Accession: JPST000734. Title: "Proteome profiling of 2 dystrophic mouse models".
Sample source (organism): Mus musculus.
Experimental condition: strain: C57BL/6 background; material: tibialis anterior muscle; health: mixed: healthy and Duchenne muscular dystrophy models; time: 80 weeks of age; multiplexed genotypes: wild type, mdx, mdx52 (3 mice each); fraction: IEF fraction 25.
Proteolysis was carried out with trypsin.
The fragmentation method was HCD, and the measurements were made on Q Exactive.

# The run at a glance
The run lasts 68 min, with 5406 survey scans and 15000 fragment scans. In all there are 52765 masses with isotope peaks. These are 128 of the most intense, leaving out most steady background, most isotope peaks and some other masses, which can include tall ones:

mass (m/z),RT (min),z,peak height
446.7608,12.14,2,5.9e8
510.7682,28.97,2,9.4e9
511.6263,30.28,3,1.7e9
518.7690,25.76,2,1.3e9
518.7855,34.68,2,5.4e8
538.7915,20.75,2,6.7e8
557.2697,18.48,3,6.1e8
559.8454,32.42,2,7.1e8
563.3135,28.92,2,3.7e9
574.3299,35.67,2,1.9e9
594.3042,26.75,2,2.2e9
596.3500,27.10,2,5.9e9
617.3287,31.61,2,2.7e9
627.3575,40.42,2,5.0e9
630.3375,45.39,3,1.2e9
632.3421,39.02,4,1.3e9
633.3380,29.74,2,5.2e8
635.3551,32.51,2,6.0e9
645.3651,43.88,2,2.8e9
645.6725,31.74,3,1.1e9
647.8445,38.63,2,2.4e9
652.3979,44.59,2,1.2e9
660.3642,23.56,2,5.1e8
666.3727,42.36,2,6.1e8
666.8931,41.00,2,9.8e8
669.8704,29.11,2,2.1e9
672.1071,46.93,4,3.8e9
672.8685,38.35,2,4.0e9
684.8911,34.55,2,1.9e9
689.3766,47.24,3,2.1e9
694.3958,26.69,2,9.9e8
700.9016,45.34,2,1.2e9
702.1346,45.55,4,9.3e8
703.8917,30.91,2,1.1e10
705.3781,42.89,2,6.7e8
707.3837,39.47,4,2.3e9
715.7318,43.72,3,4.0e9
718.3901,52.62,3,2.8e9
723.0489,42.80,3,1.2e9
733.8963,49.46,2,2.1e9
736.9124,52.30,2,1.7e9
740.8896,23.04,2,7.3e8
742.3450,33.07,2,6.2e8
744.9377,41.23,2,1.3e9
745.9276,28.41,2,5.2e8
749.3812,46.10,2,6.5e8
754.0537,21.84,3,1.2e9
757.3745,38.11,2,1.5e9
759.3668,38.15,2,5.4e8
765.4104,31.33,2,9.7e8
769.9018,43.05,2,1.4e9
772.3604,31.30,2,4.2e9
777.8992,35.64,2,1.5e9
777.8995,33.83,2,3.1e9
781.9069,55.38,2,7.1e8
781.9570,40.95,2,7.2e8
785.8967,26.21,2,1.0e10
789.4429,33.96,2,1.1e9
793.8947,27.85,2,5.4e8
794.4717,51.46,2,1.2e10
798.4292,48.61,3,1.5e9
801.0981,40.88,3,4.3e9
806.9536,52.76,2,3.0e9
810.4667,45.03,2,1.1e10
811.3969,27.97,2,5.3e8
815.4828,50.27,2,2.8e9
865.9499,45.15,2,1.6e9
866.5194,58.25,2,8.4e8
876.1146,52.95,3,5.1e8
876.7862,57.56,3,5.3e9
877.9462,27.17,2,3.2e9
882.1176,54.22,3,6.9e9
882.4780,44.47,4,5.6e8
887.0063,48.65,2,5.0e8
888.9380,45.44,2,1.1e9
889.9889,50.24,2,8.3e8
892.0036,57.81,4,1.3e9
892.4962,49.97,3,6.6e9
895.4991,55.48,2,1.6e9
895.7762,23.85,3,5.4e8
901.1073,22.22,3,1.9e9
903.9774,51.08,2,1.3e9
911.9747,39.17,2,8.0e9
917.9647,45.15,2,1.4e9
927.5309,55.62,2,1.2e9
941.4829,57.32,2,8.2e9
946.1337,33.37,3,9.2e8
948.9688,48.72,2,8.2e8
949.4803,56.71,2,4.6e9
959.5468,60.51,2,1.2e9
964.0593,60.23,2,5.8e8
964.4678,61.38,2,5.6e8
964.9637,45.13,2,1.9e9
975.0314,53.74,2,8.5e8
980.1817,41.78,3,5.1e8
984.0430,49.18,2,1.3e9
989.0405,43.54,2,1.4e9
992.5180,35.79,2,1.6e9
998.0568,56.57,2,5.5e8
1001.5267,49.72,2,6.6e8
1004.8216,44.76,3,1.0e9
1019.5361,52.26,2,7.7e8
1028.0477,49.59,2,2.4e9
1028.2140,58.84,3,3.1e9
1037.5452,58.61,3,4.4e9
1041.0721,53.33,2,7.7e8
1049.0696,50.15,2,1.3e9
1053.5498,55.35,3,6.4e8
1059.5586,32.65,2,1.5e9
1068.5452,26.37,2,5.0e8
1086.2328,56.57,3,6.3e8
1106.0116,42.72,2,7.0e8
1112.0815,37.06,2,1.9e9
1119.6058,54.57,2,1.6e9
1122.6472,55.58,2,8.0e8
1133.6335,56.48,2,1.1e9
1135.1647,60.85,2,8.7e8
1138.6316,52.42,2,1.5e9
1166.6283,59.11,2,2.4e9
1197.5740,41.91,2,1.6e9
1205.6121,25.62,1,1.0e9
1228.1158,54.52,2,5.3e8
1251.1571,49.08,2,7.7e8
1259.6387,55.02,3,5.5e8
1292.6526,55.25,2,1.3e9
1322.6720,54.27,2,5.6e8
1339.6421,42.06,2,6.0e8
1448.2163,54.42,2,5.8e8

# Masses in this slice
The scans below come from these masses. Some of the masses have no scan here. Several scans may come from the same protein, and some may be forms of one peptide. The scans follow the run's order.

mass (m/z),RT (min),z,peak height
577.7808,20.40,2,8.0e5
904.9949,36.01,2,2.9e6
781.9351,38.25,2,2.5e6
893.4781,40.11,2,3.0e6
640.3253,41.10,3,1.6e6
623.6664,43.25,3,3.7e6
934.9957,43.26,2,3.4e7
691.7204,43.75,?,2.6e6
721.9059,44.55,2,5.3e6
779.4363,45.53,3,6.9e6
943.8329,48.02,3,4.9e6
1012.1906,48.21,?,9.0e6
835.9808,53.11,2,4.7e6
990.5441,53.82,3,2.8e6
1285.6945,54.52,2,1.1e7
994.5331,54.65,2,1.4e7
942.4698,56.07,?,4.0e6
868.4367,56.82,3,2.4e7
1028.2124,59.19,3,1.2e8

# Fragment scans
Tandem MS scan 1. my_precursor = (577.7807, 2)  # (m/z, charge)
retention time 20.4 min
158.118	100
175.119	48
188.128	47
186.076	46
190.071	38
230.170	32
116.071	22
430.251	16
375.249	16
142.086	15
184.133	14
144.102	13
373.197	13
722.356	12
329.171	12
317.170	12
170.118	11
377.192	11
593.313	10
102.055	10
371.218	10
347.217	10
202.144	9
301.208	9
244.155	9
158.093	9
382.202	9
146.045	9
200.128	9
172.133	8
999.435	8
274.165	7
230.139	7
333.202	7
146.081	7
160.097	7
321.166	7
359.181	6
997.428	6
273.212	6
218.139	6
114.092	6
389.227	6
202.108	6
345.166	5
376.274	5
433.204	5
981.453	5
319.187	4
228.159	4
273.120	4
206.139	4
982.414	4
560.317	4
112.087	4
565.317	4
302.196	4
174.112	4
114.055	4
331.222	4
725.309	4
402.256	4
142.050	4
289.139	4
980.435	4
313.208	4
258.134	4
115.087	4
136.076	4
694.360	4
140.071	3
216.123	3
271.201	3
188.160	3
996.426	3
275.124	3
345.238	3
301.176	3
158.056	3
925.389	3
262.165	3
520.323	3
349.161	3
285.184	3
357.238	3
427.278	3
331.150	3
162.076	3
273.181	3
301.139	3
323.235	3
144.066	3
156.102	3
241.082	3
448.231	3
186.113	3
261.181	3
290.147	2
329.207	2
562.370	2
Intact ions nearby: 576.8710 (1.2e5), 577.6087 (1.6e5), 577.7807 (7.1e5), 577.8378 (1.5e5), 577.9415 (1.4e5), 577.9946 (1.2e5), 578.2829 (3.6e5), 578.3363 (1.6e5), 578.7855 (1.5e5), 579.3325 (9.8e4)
Candidate sequences:
#1 (+229.16)-AEYEE(+14.02)DR | high
Protein: Nebulin (Neb, A0A571BF58)
Explained peaks:
m/z 175.119: y1
m/z 290.147: y2
m/z 433.204: y3
m/z 725.309: y5
m/z 301.208: b1
m/z 430.251: b2
m/z 593.313: b3
m/z 722.356: b4
m/z 980.435: b6
m/z 158.093: y1-NH3
m/z 273.120: y2-NH3
m/z 273.212: a1
m/z 402.256: a2
m/z 565.317: a3
m/z 694.360: a4
m/z 102.055: immonium E
m/z 112.087: immonium R-NH3
m/z 136.076: immonium Y
m/z 230.170: intact tag

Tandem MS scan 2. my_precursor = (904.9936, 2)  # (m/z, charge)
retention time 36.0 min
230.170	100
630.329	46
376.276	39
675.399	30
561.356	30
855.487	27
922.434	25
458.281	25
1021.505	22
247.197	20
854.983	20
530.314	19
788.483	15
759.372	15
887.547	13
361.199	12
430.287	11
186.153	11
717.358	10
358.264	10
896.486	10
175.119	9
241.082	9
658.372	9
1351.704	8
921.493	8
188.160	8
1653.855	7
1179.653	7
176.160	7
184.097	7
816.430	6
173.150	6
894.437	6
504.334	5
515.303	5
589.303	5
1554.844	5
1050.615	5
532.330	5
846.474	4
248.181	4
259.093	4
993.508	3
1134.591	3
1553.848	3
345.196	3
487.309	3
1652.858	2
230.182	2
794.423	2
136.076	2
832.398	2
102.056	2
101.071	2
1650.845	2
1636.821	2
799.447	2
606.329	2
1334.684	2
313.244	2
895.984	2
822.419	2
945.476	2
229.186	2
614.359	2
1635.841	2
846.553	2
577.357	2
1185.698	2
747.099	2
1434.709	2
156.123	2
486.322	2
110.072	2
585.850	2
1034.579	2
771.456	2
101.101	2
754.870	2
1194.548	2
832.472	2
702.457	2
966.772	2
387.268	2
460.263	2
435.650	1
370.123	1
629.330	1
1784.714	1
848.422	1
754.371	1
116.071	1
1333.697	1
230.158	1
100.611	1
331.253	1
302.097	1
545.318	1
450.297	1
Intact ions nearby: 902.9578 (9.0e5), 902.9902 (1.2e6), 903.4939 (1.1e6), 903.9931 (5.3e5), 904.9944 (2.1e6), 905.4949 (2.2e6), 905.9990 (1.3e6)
Candidate sequences:
#1 (+229.16)-K(+100.02)GDEYVINGQK(+229.16) | high
Protein: Medium-chain specific acyl-CoA dehydrogenase, mitochondrial (Acadm, P45952)
Explained peaks:
m/z 376.276: y1
m/z 504.334: y2
m/z 561.356: y3
m/z 675.399: y4
m/z 788.483: y5
m/z 887.547: y6
m/z 1050.615: y7
m/z 1179.653: y8
m/z 1351.704: y10
m/z 458.281: b1
m/z 515.303: b2
m/z 630.329: b3
m/z 759.372: b4
m/z 922.434: b5
m/z 1021.505: b6
m/z 1134.591: b7
m/z 717.358: b10^2+
m/z 358.264: y1-H2O
m/z 486.322: y2-H2O
m/z 658.372: y4-NH3
m/z 771.456: y5-NH3
m/z 1333.697: y10-H2O
m/z 1334.684: y10-NH3
m/z 430.287: a1
m/z 487.309: a2
m/z 894.437: a5
m/z 993.508: a6
m/z 895.984: precursor-H2O^2+
m/z 896.486: precursor-NH3^2+
m/z 302.097: int GDE
m/z 101.071: immonium Q
m/z 102.056: immonium E
m/z 136.076: immonium Y
m/z 230.170: intact tag

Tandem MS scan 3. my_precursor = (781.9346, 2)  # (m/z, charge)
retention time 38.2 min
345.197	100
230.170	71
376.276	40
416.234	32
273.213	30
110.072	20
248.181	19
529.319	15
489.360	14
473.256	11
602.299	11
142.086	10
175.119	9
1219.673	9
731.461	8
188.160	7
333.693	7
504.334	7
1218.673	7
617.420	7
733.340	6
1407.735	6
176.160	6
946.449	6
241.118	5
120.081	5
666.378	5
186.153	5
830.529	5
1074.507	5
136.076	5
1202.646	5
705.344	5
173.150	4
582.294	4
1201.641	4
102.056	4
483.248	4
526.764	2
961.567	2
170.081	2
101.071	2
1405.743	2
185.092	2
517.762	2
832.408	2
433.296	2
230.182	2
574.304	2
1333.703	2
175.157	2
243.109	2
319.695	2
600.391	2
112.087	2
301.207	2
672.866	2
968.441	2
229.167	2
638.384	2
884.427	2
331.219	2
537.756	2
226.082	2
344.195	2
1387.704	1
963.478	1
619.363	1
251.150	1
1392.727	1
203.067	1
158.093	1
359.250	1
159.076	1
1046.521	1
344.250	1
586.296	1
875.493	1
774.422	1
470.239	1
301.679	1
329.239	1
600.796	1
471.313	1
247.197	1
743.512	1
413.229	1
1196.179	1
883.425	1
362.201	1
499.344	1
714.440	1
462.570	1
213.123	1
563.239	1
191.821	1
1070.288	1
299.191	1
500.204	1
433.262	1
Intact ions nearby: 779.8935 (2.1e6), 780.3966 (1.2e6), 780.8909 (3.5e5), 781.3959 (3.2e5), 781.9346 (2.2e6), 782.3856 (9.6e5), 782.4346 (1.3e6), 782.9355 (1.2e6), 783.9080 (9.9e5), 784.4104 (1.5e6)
Candidate sequences:
#1 (+229.16)-N(+0.98)QEMVNQIK(+229.16) | very high
Protein: Nebulin (Neb, A0A571BF58)
Explained peaks:
m/z 376.276: y1
m/z 489.360: y2
m/z 617.420: y3
m/z 731.461: y4
m/z 830.529: y5
m/z 961.567: y6
m/z 1218.673: y8
m/z 345.197: b1
m/z 473.256: b2
m/z 602.299: b3
m/z 733.340: b4
m/z 832.408: b5
m/z 946.449: b6
m/z 1074.507: b7
m/z 359.250: y1-NH3
m/z 600.391: y3-NH3
m/z 714.440: y4-NH3
m/z 1201.641: y8-NH3
m/z 574.304: a3
m/z 705.344: a4
m/z 1046.521: a7
m/z 101.071: immonium Q
m/z 102.056: immonium E
m/z 230.170: intact tag
m/z 1202.646: y8-NH3 M+1
m/z 1219.673: y8 M+1

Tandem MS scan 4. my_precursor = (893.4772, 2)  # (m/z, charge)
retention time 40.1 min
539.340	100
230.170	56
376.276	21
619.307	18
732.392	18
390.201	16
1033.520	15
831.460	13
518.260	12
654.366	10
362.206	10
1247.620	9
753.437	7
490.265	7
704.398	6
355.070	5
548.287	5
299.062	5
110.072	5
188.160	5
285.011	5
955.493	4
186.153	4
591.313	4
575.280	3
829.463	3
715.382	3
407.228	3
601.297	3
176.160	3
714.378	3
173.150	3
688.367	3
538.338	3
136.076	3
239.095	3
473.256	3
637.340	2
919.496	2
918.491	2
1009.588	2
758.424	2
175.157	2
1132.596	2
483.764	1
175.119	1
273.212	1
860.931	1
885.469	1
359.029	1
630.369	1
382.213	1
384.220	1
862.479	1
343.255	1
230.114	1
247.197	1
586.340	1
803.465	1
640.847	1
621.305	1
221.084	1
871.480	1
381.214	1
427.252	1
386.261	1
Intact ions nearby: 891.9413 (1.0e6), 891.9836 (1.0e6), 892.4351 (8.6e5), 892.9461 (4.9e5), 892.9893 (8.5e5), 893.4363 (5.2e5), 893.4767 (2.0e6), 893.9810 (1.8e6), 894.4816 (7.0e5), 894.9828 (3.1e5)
Candidate sequences:
#1 (+229.16)-C(+57.02)QTLVSDVDYK(+229.16) | very high
Protein: Nebulin (Neb, A0A571BF58)
Explained peaks:
m/z 376.276: y1
m/z 539.340: y2
m/z 654.366: y3
m/z 753.437: y4
m/z 955.493: y6
m/z 390.201: b1
m/z 518.260: b2
m/z 619.307: b3
m/z 732.392: b4
m/z 831.460: b5
m/z 918.491: b6
m/z 1033.520: b7
m/z 1132.596: b8
m/z 1247.620: b9
m/z 637.340: y3-NH3
m/z 601.297: b3-H2O
m/z 714.378: b4-H2O
m/z 362.206: a1
m/z 490.265: a2
m/z 591.313: a3
m/z 704.398: a4
m/z 803.465: a5
m/z 230.114: int QT
m/z 136.076: immonium Y
m/z 230.170: intact tag
m/z 919.496: b6 M+1

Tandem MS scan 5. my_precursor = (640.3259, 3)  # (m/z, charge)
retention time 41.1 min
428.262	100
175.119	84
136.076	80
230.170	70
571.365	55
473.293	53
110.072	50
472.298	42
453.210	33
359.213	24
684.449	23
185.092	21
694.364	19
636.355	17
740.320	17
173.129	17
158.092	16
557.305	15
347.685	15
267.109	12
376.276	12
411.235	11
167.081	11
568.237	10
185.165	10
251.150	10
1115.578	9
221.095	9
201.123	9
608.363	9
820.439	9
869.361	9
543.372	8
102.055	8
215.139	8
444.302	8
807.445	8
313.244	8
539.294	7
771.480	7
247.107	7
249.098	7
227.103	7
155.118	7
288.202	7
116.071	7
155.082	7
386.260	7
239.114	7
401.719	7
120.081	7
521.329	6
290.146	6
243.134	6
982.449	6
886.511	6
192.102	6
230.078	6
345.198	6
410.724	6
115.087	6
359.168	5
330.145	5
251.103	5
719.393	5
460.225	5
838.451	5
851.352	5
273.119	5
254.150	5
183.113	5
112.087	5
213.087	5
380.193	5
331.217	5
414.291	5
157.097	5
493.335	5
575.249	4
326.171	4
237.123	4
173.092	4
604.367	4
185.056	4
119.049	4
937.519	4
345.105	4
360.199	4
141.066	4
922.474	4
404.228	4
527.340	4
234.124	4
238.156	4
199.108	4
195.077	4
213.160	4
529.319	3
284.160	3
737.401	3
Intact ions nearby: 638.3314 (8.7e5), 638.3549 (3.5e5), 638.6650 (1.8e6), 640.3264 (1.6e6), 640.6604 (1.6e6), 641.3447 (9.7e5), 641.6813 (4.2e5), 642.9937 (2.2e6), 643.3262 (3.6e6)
Candidate sequences:
#1 DK(+229.16)YTTVLETADYDR | very high
Protein: Nebulin (Neb, A0A571BF58)
Explained peaks:
m/z 175.119: y1
m/z 290.146: y2
m/z 453.210: y3
m/z 568.237: y4
m/z 740.320: y6
m/z 869.361: y7
m/z 982.449: y8
m/z 473.293: b2
m/z 636.355: b3
m/z 737.401: b4
m/z 838.451: b5
m/z 937.519: b6
m/z 158.092: y1-NH3
m/z 273.119: y2-NH3
m/z 851.352: y7-H2O
m/z 719.393: b4-H2O
m/z 360.199: b4-H2O^2+
m/z 820.439: b5-H2O
m/z 410.724: b5-H2O^2+
m/z 608.363: a3
m/z 102.055: immonium E
m/z 112.087: immonium R-NH3
m/z 136.076: immonium Y
m/z 230.170: intact tag

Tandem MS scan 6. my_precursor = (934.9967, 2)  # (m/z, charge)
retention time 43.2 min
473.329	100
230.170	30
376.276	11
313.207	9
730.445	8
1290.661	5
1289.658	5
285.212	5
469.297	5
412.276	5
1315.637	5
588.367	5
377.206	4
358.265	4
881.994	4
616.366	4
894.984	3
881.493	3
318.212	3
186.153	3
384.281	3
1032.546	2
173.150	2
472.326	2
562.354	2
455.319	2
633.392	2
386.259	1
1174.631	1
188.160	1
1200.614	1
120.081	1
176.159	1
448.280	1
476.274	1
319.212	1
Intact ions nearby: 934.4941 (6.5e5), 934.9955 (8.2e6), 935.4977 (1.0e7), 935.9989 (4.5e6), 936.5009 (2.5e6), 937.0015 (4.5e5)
Candidate sequences:
#1 (+229.16)-M(+15.99)VGFRSLEDDPK(+229.16) via the M+1 peak | very low
Protein: Nebulin (Neb, A0A571BF58), if the peptide is right
Explained peaks:
m/z 376.276: y1
m/z 473.329: y2
m/z 1032.546: y7
m/z 377.206: b1
m/z 476.274: b2
m/z 358.265: y1-H2O
m/z 455.319: y2-H2O
m/z 412.276: b2-CH4SO
m/z 469.297: b3-CH4SO
m/z 616.366: b4-CH4SO
m/z 448.280: a2
m/z 120.081: immonium F
m/z 230.170: intact tag

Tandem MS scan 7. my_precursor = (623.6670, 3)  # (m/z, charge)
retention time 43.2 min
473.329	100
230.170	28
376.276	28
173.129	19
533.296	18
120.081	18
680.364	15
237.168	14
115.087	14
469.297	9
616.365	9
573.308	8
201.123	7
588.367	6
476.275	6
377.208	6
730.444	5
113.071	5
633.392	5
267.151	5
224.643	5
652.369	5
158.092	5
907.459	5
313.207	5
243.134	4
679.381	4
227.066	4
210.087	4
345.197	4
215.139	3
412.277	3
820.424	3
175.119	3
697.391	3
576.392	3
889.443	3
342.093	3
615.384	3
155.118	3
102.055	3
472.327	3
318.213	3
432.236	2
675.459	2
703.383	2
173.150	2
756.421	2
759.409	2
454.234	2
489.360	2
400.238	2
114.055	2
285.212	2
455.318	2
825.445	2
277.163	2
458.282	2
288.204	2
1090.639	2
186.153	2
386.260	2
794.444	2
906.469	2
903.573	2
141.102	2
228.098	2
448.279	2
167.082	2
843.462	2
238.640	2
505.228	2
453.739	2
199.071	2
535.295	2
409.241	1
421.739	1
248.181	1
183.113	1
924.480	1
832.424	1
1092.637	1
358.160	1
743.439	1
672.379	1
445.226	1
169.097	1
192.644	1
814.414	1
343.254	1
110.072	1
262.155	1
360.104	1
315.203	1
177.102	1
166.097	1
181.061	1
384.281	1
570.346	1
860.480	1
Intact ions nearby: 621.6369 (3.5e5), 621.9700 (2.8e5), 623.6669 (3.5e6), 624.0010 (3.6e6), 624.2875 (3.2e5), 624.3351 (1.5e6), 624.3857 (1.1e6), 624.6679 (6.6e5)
Candidate sequences:
#1 (+229.16)-M(+15.99)VGFRSLEDDPK(+229.16) via the M+1 peak | high
Protein: Nebulin (Neb, A0A571BF58)
Explained peaks:
m/z 376.276: y1
m/z 473.329: y2
m/z 237.168: y2^2+
m/z 703.383: y4
m/z 832.424: y5
m/z 377.208: b1
m/z 476.275: b2
m/z 533.296: b3
m/z 680.364: b4
m/z 455.318: y2-H2O
m/z 570.346: y3-H2O
m/z 814.414: y5-H2O
m/z 412.277: b2-CH4SO
m/z 469.297: b3-CH4SO
m/z 616.365: b4-CH4SO
m/z 906.469: b6-NH3
m/z 453.739: b6-NH3^2+
m/z 448.279: a2
m/z 652.369: a4
m/z 173.129: int SL-CO
m/z 183.113: int SL-H2O
m/z 201.123: int SL
m/z 215.139: int LE-CO
m/z 243.134: int LE
m/z 342.093: int EDD-H2O
m/z 358.160: int LED
m/z 360.104: int EDD
m/z 102.055: immonium E
m/z 120.081: immonium F
m/z 230.170: intact tag

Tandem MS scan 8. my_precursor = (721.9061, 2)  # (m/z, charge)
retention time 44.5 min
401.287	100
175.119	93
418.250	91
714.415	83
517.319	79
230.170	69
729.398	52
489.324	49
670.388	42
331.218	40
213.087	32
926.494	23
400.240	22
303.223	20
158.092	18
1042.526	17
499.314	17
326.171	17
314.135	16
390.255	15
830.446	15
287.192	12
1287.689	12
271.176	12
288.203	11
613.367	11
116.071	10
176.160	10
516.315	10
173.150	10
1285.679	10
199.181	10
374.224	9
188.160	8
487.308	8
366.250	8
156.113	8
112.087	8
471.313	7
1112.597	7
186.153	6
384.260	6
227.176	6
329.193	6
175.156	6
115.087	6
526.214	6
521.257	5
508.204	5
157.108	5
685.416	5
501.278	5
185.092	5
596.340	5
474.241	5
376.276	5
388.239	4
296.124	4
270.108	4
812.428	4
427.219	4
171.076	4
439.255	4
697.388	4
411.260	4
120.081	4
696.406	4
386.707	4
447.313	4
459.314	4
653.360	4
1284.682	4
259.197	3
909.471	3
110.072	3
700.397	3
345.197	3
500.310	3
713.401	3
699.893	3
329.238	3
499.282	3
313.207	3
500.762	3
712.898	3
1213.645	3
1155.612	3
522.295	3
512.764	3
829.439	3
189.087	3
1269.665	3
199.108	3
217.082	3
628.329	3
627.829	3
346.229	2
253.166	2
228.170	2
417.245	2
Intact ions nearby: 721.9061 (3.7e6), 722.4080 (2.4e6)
Candidate sequences:
#1 (+229.16)-TSVPDTPDLLR | very high
Protein: Nebulin (Neb, A0A571BF58)
Explained peaks:
m/z 175.119: y1
m/z 288.203: y2
m/z 401.287: y3
m/z 516.315: y4
m/z 613.367: y5
m/z 714.415: y6
m/z 829.439: y7
m/z 926.494: y8
m/z 1112.597: y10
m/z 331.218: b1
m/z 418.250: b2
m/z 517.319: b3
m/z 729.398: b5
m/z 830.446: b6
m/z 1042.526: b8
m/z 1155.612: b9
m/z 157.108: y1-H2O
m/z 158.092: y1-NH3
m/z 271.176: y2-NH3
m/z 384.260: y3-NH3
m/z 596.340: y5-NH3
m/z 696.406: y6-H2O
m/z 697.388: y6-NH3
m/z 400.240: b2-H2O
m/z 812.428: b6-H2O
m/z 303.223: a1
m/z 390.255: a2
m/z 489.324: a3
m/z 712.898: precursor-H2O^2+
m/z 185.092: int PD-CO
m/z 189.087: int DT-CO
m/z 199.108: int TP
m/z 199.181: int LL-CO
m/z 213.087: int PD
m/z 217.082: int DT
m/z 227.176: int LL
m/z 296.124: int PDT-H2O
m/z 314.135: int PDT
m/z 326.171: int PDL
m/z 427.219: int TPDL
m/z 439.255: int PDLL
m/z 526.214: int PDTPD
m/z 112.087: immonium R-NH3
m/z 230.170: intact tag
m/z 713.401: precursor-H2O^2+ M+1

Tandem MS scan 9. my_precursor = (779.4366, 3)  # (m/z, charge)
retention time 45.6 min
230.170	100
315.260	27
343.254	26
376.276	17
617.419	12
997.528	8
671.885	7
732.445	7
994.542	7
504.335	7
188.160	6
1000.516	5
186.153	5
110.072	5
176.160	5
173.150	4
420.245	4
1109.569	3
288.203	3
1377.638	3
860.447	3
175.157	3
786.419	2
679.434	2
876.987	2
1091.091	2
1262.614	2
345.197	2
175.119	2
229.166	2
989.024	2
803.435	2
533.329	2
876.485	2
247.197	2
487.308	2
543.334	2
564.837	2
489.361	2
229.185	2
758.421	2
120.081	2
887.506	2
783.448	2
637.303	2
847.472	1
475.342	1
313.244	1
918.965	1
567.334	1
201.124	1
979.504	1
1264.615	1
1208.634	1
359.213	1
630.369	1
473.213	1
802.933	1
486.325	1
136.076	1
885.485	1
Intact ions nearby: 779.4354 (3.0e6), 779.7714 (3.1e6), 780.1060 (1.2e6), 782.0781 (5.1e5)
Candidate sequences:
#1 (+229.16)-IP(+15.99)EGEK(+229.16)VDFDDIQK(+229.16) | moderate
Protein: Troponin T, fast skeletal muscle (Tnnt3, Q9QZ47), if the peptide is right
Explained peaks:
m/z 376.276: y1
m/z 504.335: y2
m/z 617.419: y3
m/z 732.445: y4
m/z 847.472: y5
m/z 994.542: y6
m/z 1109.569: y7
m/z 1208.634: y8
m/z 783.448: y9^2+
m/z 876.485: y11^2+
m/z 997.528: y13^2+
m/z 343.254: b1
m/z 564.837: b6^2+
m/z 671.885: b8^2+
m/z 802.933: b10^2+
m/z 860.447: b11^2+
m/z 486.325: y2-H2O
m/z 487.308: y2-NH3
m/z 989.024: y13-NH3^2+
m/z 567.334: b3-H2O
m/z 315.260: a1
m/z 786.419: int P(+15.99)EGEK(+229.16)
m/z 885.485: int P(+15.99)EGEK(+229.16)V
m/z 120.081: immonium F
m/z 230.170: intact tag
m/z 803.435: b10^2+ M+1
m/z 876.987: y11^2+ M+1

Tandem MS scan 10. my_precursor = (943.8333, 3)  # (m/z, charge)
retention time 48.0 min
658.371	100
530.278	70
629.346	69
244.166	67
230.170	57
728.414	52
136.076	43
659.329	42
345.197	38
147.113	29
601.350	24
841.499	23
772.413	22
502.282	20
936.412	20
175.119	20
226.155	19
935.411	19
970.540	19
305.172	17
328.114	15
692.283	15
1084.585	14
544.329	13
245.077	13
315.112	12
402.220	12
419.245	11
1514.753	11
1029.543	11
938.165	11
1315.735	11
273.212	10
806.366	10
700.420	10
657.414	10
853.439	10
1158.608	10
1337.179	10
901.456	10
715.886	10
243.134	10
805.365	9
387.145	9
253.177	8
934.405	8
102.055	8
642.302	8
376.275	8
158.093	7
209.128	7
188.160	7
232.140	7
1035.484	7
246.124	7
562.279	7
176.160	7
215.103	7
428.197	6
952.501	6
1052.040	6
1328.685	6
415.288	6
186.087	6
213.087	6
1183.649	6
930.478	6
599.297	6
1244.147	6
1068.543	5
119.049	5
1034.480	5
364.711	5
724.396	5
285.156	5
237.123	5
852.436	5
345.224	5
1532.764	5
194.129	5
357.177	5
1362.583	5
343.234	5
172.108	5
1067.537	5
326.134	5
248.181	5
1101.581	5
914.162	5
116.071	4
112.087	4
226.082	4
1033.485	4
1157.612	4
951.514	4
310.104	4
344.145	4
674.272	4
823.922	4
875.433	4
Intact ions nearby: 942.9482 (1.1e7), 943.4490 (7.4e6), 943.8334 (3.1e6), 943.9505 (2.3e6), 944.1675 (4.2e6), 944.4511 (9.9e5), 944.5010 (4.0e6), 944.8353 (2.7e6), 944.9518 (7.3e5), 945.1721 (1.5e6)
Candidate sequences:
#1 (+229.16)-DGQVVLENVSEDGK(+229.16)ELPGC(+57.02)LGR | very high
Protein: N-acylglucosamine 2-epimerase (Renbp, P82343)
Explained peaks:
m/z 175.119: y1
m/z 232.140: y2
m/z 345.224: y3
m/z 562.279: y5
m/z 659.329: y6
m/z 772.413: y7
m/z 901.456: y8
m/z 1315.735: y10
m/z 658.371: y10^2+
m/z 715.886: y11^2+
m/z 823.922: y13^2+
m/z 930.478: y15^2+
m/z 345.197: b1
m/z 402.220: b2
m/z 530.278: b3
m/z 629.346: b4
m/z 728.414: b5
m/z 841.499: b6
m/z 970.540: b7
m/z 1084.585: b8
m/z 1183.649: b9
m/z 1514.753: b12
m/z 1029.543: b15^2+
m/z 158.093: y1-NH3
m/z 642.302: y6-NH3
m/z 502.282: a3
m/z 601.350: a4
m/z 700.420: a5
m/z 938.165: precursor-NH3^3+
m/z 186.087: int GQ
m/z 243.134: int LE
m/z 245.077: int ED
m/z 285.156: int GQV
m/z 315.112: int PGC(+57.02)
m/z 357.177: int LEN
m/z 415.288: int GK(+229.16)
m/z 428.197: int LPGC(+57.02)
m/z 544.329: int GK(+229.16)E
m/z 657.414: int GK(+229.16)EL
m/z 102.055: immonium E
m/z 112.087: immonium R-NH3
m/z 230.170: intact tag

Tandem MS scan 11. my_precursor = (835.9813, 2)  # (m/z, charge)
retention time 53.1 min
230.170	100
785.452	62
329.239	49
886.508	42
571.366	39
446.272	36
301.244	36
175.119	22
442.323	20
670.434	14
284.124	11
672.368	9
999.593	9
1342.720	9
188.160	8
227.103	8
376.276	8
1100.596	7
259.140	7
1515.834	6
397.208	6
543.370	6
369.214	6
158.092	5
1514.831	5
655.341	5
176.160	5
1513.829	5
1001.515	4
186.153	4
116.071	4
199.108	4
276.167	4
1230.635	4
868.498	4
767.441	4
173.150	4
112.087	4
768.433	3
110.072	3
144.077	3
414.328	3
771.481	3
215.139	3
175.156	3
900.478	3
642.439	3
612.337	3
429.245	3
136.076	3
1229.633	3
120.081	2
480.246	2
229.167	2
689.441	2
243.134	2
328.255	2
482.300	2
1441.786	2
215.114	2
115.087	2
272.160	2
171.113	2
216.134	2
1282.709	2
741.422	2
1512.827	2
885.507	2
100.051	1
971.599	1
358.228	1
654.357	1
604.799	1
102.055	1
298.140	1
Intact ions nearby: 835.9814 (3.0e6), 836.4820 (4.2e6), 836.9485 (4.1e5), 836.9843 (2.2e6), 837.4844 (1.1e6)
Candidate sequences:
#1 (+229.16)-VLEVTDLPEGITR | very high
Protein: R3H domain-containing protein 2 (R3hdm2, Q80TM6)
Explained peaks:
m/z 175.119: y1
m/z 276.167: y2
m/z 446.272: y4
m/z 672.368: y6
m/z 785.452: y7
m/z 900.478: y8
m/z 1100.596: y10
m/z 1229.633: y11
m/z 1342.720: y12
m/z 329.239: b1
m/z 442.323: b2
m/z 571.366: b3
m/z 670.434: b4
m/z 771.481: b5
m/z 886.508: b6
m/z 999.593: b7
m/z 1282.709: b10
m/z 158.092: y1-NH3
m/z 259.140: y2-NH3
m/z 429.245: y4-NH3
m/z 654.357: y6-H2O
m/z 655.341: y6-NH3
m/z 767.441: y7-H2O
m/z 868.498: b6-H2O
m/z 301.244: a1
m/z 414.328: a2
m/z 543.370: a3
m/z 642.439: a4
m/z 971.599: a7
m/z 171.113: int GI
m/z 199.108: int PE-CO
m/z 215.139: int IT
m/z 227.103: int PE
m/z 243.134: int LE
m/z 272.160: int GIT
m/z 284.124: int PEG
m/z 397.208: int LPEG
m/z 102.055: immonium E
m/z 112.087: immonium R-NH3
m/z 230.170: intact tag
m/z 1230.635: y11 M+1

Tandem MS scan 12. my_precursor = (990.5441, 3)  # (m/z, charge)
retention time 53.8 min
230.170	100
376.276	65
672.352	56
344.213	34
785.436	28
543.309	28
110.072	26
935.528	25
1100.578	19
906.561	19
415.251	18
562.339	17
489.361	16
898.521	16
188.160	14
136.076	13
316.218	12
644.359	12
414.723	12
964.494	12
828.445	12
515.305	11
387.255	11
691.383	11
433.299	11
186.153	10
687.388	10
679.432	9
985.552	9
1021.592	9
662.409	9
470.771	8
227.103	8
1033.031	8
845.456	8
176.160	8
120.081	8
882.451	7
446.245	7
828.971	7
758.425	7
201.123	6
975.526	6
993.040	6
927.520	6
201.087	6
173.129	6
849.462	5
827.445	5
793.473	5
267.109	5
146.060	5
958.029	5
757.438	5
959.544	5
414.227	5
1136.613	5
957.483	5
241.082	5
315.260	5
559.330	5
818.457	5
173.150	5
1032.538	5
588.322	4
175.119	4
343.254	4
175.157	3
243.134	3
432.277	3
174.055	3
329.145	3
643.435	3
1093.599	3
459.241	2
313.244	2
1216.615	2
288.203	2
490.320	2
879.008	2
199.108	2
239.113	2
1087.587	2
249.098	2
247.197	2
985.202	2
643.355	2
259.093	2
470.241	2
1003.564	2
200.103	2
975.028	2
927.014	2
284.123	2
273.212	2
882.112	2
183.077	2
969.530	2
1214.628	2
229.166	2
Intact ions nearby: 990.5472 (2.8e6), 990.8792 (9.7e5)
Candidate sequences:
#1 (+229.16)-NAQEILSDNVYK(+229.16)DDLNW(+3.99)LK(+229.16) | high
Protein: Nebulin (Neb, A0A571BF58)
Explained peaks:
m/z 376.276: y1
m/z 489.361: y2
m/z 679.432: y3
m/z 793.473: y4
m/z 906.561: y5
m/z 1021.592: y6
m/z 1136.613: y7
m/z 828.971: y9^2+
m/z 935.528: y11^2+
m/z 993.040: y12^2+
m/z 344.213: b1
m/z 415.251: b2
m/z 543.309: b3
m/z 672.352: b4
m/z 785.436: b5
m/z 898.521: b6
m/z 985.552: b7
m/z 1100.578: b8
m/z 1214.628: b9
m/z 975.028: b13^2+
m/z 1032.538: b14^2+
m/z 662.409: y3-NH3
m/z 927.014: y11-NH3^2+
m/z 316.218: a1
m/z 387.255: a2
m/z 644.359: a4
m/z 757.438: a5
m/z 173.129: int LS-CO
m/z 200.103: int AQ
m/z 201.123: int LS
m/z 243.134: int EI
m/z 329.145: int AQE
m/z 588.322: int K(+229.16)DD
m/z 136.076: immonium Y
m/z 230.170: intact tag
m/z 1033.031: b14^2+ M+1

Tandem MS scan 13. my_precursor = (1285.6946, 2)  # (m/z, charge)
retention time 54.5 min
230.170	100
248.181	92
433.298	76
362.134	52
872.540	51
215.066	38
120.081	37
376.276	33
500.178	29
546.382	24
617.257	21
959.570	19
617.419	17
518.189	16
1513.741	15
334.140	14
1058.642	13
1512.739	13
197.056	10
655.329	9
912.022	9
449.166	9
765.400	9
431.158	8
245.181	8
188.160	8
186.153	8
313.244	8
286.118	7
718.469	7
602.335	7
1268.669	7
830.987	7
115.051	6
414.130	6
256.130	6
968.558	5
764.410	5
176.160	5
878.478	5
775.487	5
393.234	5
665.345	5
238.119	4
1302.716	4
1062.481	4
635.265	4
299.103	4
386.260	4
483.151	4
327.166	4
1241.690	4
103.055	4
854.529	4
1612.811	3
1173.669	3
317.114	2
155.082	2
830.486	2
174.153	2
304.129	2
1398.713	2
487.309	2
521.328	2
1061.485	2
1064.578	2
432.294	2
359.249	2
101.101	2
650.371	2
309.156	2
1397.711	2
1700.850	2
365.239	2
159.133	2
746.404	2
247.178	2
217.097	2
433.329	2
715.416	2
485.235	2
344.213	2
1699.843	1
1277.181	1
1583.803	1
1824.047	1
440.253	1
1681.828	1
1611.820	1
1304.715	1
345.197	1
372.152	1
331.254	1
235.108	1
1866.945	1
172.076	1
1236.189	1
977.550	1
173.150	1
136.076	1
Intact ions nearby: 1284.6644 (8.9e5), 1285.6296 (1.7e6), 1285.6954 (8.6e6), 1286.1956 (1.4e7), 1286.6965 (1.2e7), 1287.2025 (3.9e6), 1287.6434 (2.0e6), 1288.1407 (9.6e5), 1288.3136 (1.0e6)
Candidate sequences:
#1 (+229.16)-NFSSVLYK(+100.02)EDVSPGTAIGK(+229.16) | high
Protein: Nebulin (Neb, A0A571BF58)
Explained peaks:
m/z 376.276: y1
m/z 433.298: y2
m/z 546.382: y3
m/z 617.419: y4
m/z 718.469: y5
m/z 775.487: y6
m/z 872.540: y7
m/z 959.570: y8
m/z 1058.642: y9
m/z 1173.669: y10
m/z 1302.716: y11
m/z 344.213: b1
m/z 665.345: b4
m/z 764.410: b5
m/z 1268.669: b8
m/z 1397.711: b9
m/z 1512.739: b10
m/z 1611.820: b11
m/z 359.249: y1-NH3
m/z 854.529: y7-H2O
m/z 746.404: b5-H2O
m/z 1681.828: b12-NH3
m/z 1277.181: precursor-NH3^2+
m/z 238.119: int PGT-H2O
m/z 256.130: int PGT
m/z 327.166: int PGTA
m/z 440.253: int PGTAI
m/z 120.081: immonium F
m/z 136.076: immonium Y
m/z 230.170: intact tag
m/z 1398.713: b9 M+1
m/z 1513.741: b10 M+1

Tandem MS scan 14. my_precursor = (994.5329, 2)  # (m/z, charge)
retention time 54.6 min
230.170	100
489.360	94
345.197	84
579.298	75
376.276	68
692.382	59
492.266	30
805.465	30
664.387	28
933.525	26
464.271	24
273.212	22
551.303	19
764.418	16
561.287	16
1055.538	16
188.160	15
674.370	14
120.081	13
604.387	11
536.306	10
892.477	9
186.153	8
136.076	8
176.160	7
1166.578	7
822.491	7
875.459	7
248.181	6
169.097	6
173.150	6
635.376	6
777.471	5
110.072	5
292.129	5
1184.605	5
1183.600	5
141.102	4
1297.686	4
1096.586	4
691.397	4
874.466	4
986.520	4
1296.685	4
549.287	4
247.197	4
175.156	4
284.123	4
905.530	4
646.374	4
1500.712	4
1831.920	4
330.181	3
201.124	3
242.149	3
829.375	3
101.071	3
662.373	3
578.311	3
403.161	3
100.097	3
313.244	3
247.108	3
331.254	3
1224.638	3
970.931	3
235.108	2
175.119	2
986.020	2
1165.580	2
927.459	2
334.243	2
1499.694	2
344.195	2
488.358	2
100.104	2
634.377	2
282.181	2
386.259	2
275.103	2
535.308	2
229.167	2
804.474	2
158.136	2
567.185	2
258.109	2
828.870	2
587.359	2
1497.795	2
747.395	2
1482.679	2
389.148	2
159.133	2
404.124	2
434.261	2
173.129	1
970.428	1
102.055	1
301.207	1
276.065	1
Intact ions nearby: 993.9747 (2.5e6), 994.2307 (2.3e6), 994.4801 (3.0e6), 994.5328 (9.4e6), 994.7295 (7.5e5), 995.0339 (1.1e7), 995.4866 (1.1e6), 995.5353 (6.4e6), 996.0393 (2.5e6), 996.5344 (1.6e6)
Candidate sequences:
#1 (+229.16)-N(+0.98)FSLLQYQC(+57.02)DLK(+229.16) | very high
Protein: Nebulin (Neb, A0A571BF58)
Explained peaks:
m/z 376.276: y1
m/z 489.360: y2
m/z 604.387: y3
m/z 764.418: y4
m/z 892.477: y5
m/z 1055.538: y6
m/z 1183.600: y7
m/z 1296.685: y8
m/z 345.197: b1
m/z 492.266: b2
m/z 579.298: b3
m/z 692.382: b4
m/z 805.465: b5
m/z 933.525: b6
m/z 1096.586: b7
m/z 1224.638: b8
m/z 1499.694: b10
m/z 587.359: y3-NH3
m/z 747.395: y4-NH3
m/z 874.466: y5-H2O
m/z 1165.580: y7-H2O
m/z 1166.578: y7-NH3
m/z 561.287: b3-H2O
m/z 674.370: b4-H2O
m/z 1482.679: b10-NH3
m/z 464.271: a2
m/z 551.303: a3
m/z 664.387: a4
m/z 777.471: a5
m/z 905.530: a6
m/z 986.020: precursor-NH3^2+
m/z 173.129: int SL-CO
m/z 201.124: int SL
m/z 235.108: int FS
m/z 242.149: int LQ
m/z 276.065: int C(+57.02)D
m/z 292.129: int QY
m/z 389.148: int C(+57.02)DL
m/z 404.124: int QC(+57.02)D
m/z 567.185: int YQC(+57.02)D
m/z 101.071: immonium Q
m/z 120.081: immonium F
m/z 136.076: immonium Y
m/z 230.170: intact tag
m/z 986.520: precursor-NH3^2+ M+1
m/z 1184.605: y7 M+1
m/z 1297.686: y8 M+1

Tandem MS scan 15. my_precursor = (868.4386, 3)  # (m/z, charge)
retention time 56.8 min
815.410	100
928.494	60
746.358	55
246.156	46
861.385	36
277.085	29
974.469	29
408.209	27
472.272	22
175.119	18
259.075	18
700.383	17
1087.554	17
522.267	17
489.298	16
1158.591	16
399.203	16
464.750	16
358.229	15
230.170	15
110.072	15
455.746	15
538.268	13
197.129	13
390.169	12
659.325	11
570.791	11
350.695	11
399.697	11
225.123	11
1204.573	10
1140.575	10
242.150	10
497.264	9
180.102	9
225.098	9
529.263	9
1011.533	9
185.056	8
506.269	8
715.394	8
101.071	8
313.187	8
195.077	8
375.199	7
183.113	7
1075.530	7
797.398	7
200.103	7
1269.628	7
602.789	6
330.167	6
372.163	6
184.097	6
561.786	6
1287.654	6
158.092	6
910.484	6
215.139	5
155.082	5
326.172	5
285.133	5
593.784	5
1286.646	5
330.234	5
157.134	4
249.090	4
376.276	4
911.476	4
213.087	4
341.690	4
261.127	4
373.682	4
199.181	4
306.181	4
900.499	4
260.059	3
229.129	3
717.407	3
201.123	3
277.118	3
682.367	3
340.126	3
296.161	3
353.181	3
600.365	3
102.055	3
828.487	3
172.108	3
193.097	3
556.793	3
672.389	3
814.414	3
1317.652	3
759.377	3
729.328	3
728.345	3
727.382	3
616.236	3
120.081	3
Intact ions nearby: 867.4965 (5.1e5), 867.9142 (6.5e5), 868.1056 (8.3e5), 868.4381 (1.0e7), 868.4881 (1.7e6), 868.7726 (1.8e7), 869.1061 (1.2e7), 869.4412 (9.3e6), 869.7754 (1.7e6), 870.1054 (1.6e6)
Candidate sequences:
#1 (+229.16)-QNK(+100.02)DLM(+15.99)ELQALIDSHFEAR | high
Protein: Troponin T, fast skeletal muscle (Tnnt3, Q9QZ47)
Explained peaks:
m/z 175.119: y1
m/z 246.156: y2
m/z 375.199: y3
m/z 522.267: y4
m/z 659.325: y5
m/z 330.167: y5^2+
m/z 746.358: y6
m/z 373.682: y6^2+
m/z 861.385: y7
m/z 974.469: y8
m/z 1087.554: y9
m/z 1158.591: y10
m/z 1286.646: y11
m/z 358.229: b1
m/z 472.272: b2
m/z 700.383: b3
m/z 350.695: b3^2+
m/z 815.410: b4
m/z 408.209: b4^2+
m/z 928.494: b5
m/z 464.750: b5^2+
m/z 1075.530: b6
m/z 538.268: b6^2+
m/z 1204.573: b7
m/z 602.789: b7^2+
m/z 1317.652: b8
m/z 158.092: y1-NH3
m/z 229.129: y2-NH3
m/z 728.345: y6-H2O
m/z 729.328: y6-NH3
m/z 1140.575: y10-H2O
m/z 570.791: y10-H2O^2+
m/z 1269.628: y11-NH3
m/z 682.367: b3-H2O
m/z 341.690: b3-H2O^2+
m/z 797.398: b4-H2O
m/z 399.203: b4-H2O^2+
m/z 399.697: b4-NH3^2+
m/z 910.484: b5-H2O
m/z 911.476: b5-NH3
m/z 455.746: b5-H2O^2+
m/z 1011.533: b6-CH4SO
m/z 529.263: b6-H2O^2+
m/z 593.784: b7-H2O^2+
m/z 330.234: a1
m/z 672.389: a3
m/z 900.499: a5
m/z 172.108: int QA-CO
m/z 200.103: int QA
m/z 225.098: int SH
m/z 242.150: int LQ
m/z 249.090: int M(+15.99)E-CO
m/z 259.075: int M(+15.99)E-H2O
m/z 261.127: int LM(+15.99)
m/z 277.085: int M(+15.99)E
m/z 277.118: int FE
m/z 285.133: int HF
m/z 313.187: int LQA
m/z 340.126: int DSH
m/z 390.169: int LM(+15.99)E
m/z 101.071: immonium Q
m/z 102.055: immonium E
m/z 110.072: immonium H
m/z 120.081: immonium F
m/z 230.170: intact tag
m/z 1287.654: y11 M+1

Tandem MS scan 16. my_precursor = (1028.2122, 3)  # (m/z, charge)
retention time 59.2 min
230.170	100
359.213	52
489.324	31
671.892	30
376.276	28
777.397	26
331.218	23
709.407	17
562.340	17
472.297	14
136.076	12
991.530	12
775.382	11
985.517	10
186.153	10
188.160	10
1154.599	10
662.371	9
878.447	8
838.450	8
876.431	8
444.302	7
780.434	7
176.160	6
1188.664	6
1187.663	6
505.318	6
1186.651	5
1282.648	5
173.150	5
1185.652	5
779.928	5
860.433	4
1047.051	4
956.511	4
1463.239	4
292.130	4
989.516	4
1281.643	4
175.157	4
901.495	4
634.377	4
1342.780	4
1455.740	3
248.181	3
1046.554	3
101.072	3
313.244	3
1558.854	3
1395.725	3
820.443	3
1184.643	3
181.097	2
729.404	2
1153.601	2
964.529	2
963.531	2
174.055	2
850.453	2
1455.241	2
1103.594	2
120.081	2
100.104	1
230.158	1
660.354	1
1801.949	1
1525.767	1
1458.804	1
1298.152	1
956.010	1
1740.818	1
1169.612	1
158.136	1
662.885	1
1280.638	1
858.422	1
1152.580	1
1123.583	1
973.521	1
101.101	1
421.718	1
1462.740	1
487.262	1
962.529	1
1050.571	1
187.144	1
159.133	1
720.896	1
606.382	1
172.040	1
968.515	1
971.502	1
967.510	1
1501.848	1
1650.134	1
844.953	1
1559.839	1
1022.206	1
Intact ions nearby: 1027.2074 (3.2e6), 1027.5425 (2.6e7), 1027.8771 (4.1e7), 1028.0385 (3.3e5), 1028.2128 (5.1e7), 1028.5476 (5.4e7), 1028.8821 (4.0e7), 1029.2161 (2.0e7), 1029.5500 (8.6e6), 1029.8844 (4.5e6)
Candidate sequences:
#1 (+229.16)-ELW(+3.99)DTLYQLETDK(+229.16)FEFGEK(+229.16) | high
Protein: Troponin T, fast skeletal muscle (Tnnt3, Q9QZ47)
Explained peaks:
m/z 376.276: y1
m/z 505.318: y2
m/z 562.340: y3
m/z 709.407: y4
m/z 838.450: y5
m/z 985.517: y6
m/z 1342.780: y7
m/z 671.892: y7^2+
m/z 729.404: y8^2+
m/z 1558.854: y9
m/z 779.928: y9^2+
m/z 1046.554: y13^2+
m/z 359.213: b1
m/z 472.297: b2
m/z 662.371: b3
m/z 777.397: b4
m/z 878.447: b5
m/z 991.530: b6
m/z 1154.599: b7
m/z 1282.648: b8
m/z 1395.725: b9
m/z 820.443: y5-H2O
m/z 967.510: y6-H2O
m/z 662.885: y7-H2O^2+
m/z 720.896: y8-NH3^2+
m/z 956.010: y12-H2O^2+
m/z 956.511: y12-NH3^2+
m/z 860.433: b5-H2O
m/z 973.521: b6-H2O
m/z 331.218: a1
m/z 444.302: a2
m/z 634.377: a3
m/z 850.453: a5
m/z 963.531: a6
m/z 1022.206: precursor-H2O^3+
m/z 292.130: int YQ
m/z 101.072: immonium Q
m/z 120.081: immonium F
m/z 136.076: immonium Y
m/z 230.170: intact tag
m/z 780.434: y9^2+ M+1
m/z 964.529: a6 M+1
m/z 968.515: y6-H2O M+1
m/z 1047.051: y13^2+ M+1

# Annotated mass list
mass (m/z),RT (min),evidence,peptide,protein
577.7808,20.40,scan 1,(+229.16)-AEYEE(+14.02)DR,Neb
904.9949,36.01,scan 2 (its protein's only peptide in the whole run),(+229.16)-K(+100.02)GDEYVINGQK(+229.16),Acadm (rests on one peptide)
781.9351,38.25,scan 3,(+229.16)-N(+0.98)QEMVNQIK(+229.16),Neb
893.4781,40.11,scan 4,(+229.16)-C(+57.02)QTLVSDVDYK(+229.16),Neb
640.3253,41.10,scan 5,DK(+229.16)YTTVLETADYDR,Neb
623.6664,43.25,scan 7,(+229.16)-M(+15.99)VGFRSLEDDPK(+229.16) via the M+1 peak,Neb
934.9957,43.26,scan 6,(+229.16)-M(+15.99)VGFRSLEDDPK(+229.16) via the M+1 peak (only a guess),"Neb, if the peptide is right"
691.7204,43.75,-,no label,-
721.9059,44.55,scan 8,(+229.16)-TSVPDTPDLLR,Neb
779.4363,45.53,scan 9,(+229.16)-IP(+15.99)EGEK(+229.16)VDFDDIQK(+229.16) (uncertain),"Tnnt3, if the peptide is right"
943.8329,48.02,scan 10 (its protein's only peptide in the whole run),(+229.16)-DGQVVLENVSEDGK(+229.16)ELPGC(+57.02)LGR,Renbp (rests on one peptide)
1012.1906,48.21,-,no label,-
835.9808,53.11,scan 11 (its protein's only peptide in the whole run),(+229.16)-VLEVTDLPEGITR,R3hdm2 (rests on one peptide)
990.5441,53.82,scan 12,(+229.16)-NAQEILSDNVYK(+229.16)DDLNW(+3.99)LK(+229.16),Neb
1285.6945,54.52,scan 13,(+229.16)-NFSSVLYK(+100.02)EDVSPGTAIGK(+229.16),Neb
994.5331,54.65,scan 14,(+229.16)-N(+0.98)FSLLQYQC(+57.02)DLK(+229.16),Neb
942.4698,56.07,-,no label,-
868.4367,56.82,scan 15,(+229.16)-QNK(+100.02)DLM(+15.99)ELQALIDSHFEAR,Tnnt3
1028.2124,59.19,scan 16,(+229.16)-ELW(+3.99)DTLYQLETDK(+229.16)FEFGEK(+229.16),Tnnt3

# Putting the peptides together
- Scans 1, 3, 4, 5, 7, 8, 12, 13 and 14: 9 peptides of Nebulin (Neb, A0A571BF58). These scans cover residues 455-461, 2070-2081, 3582-3592, 5104-5112, 5313-5331, 5402-5415, 5897-5907, 6872-6883 and 6907-6925 of its 7523 residues. Scan 6 may belong here too.
- Scans 15 and 16: 2 peptides of Troponin T, fast skeletal muscle (Tnnt3, Q9QZ47). These scans cover residues 78-96 and 216-234 of its 272 residues. Scan 9 may belong here too.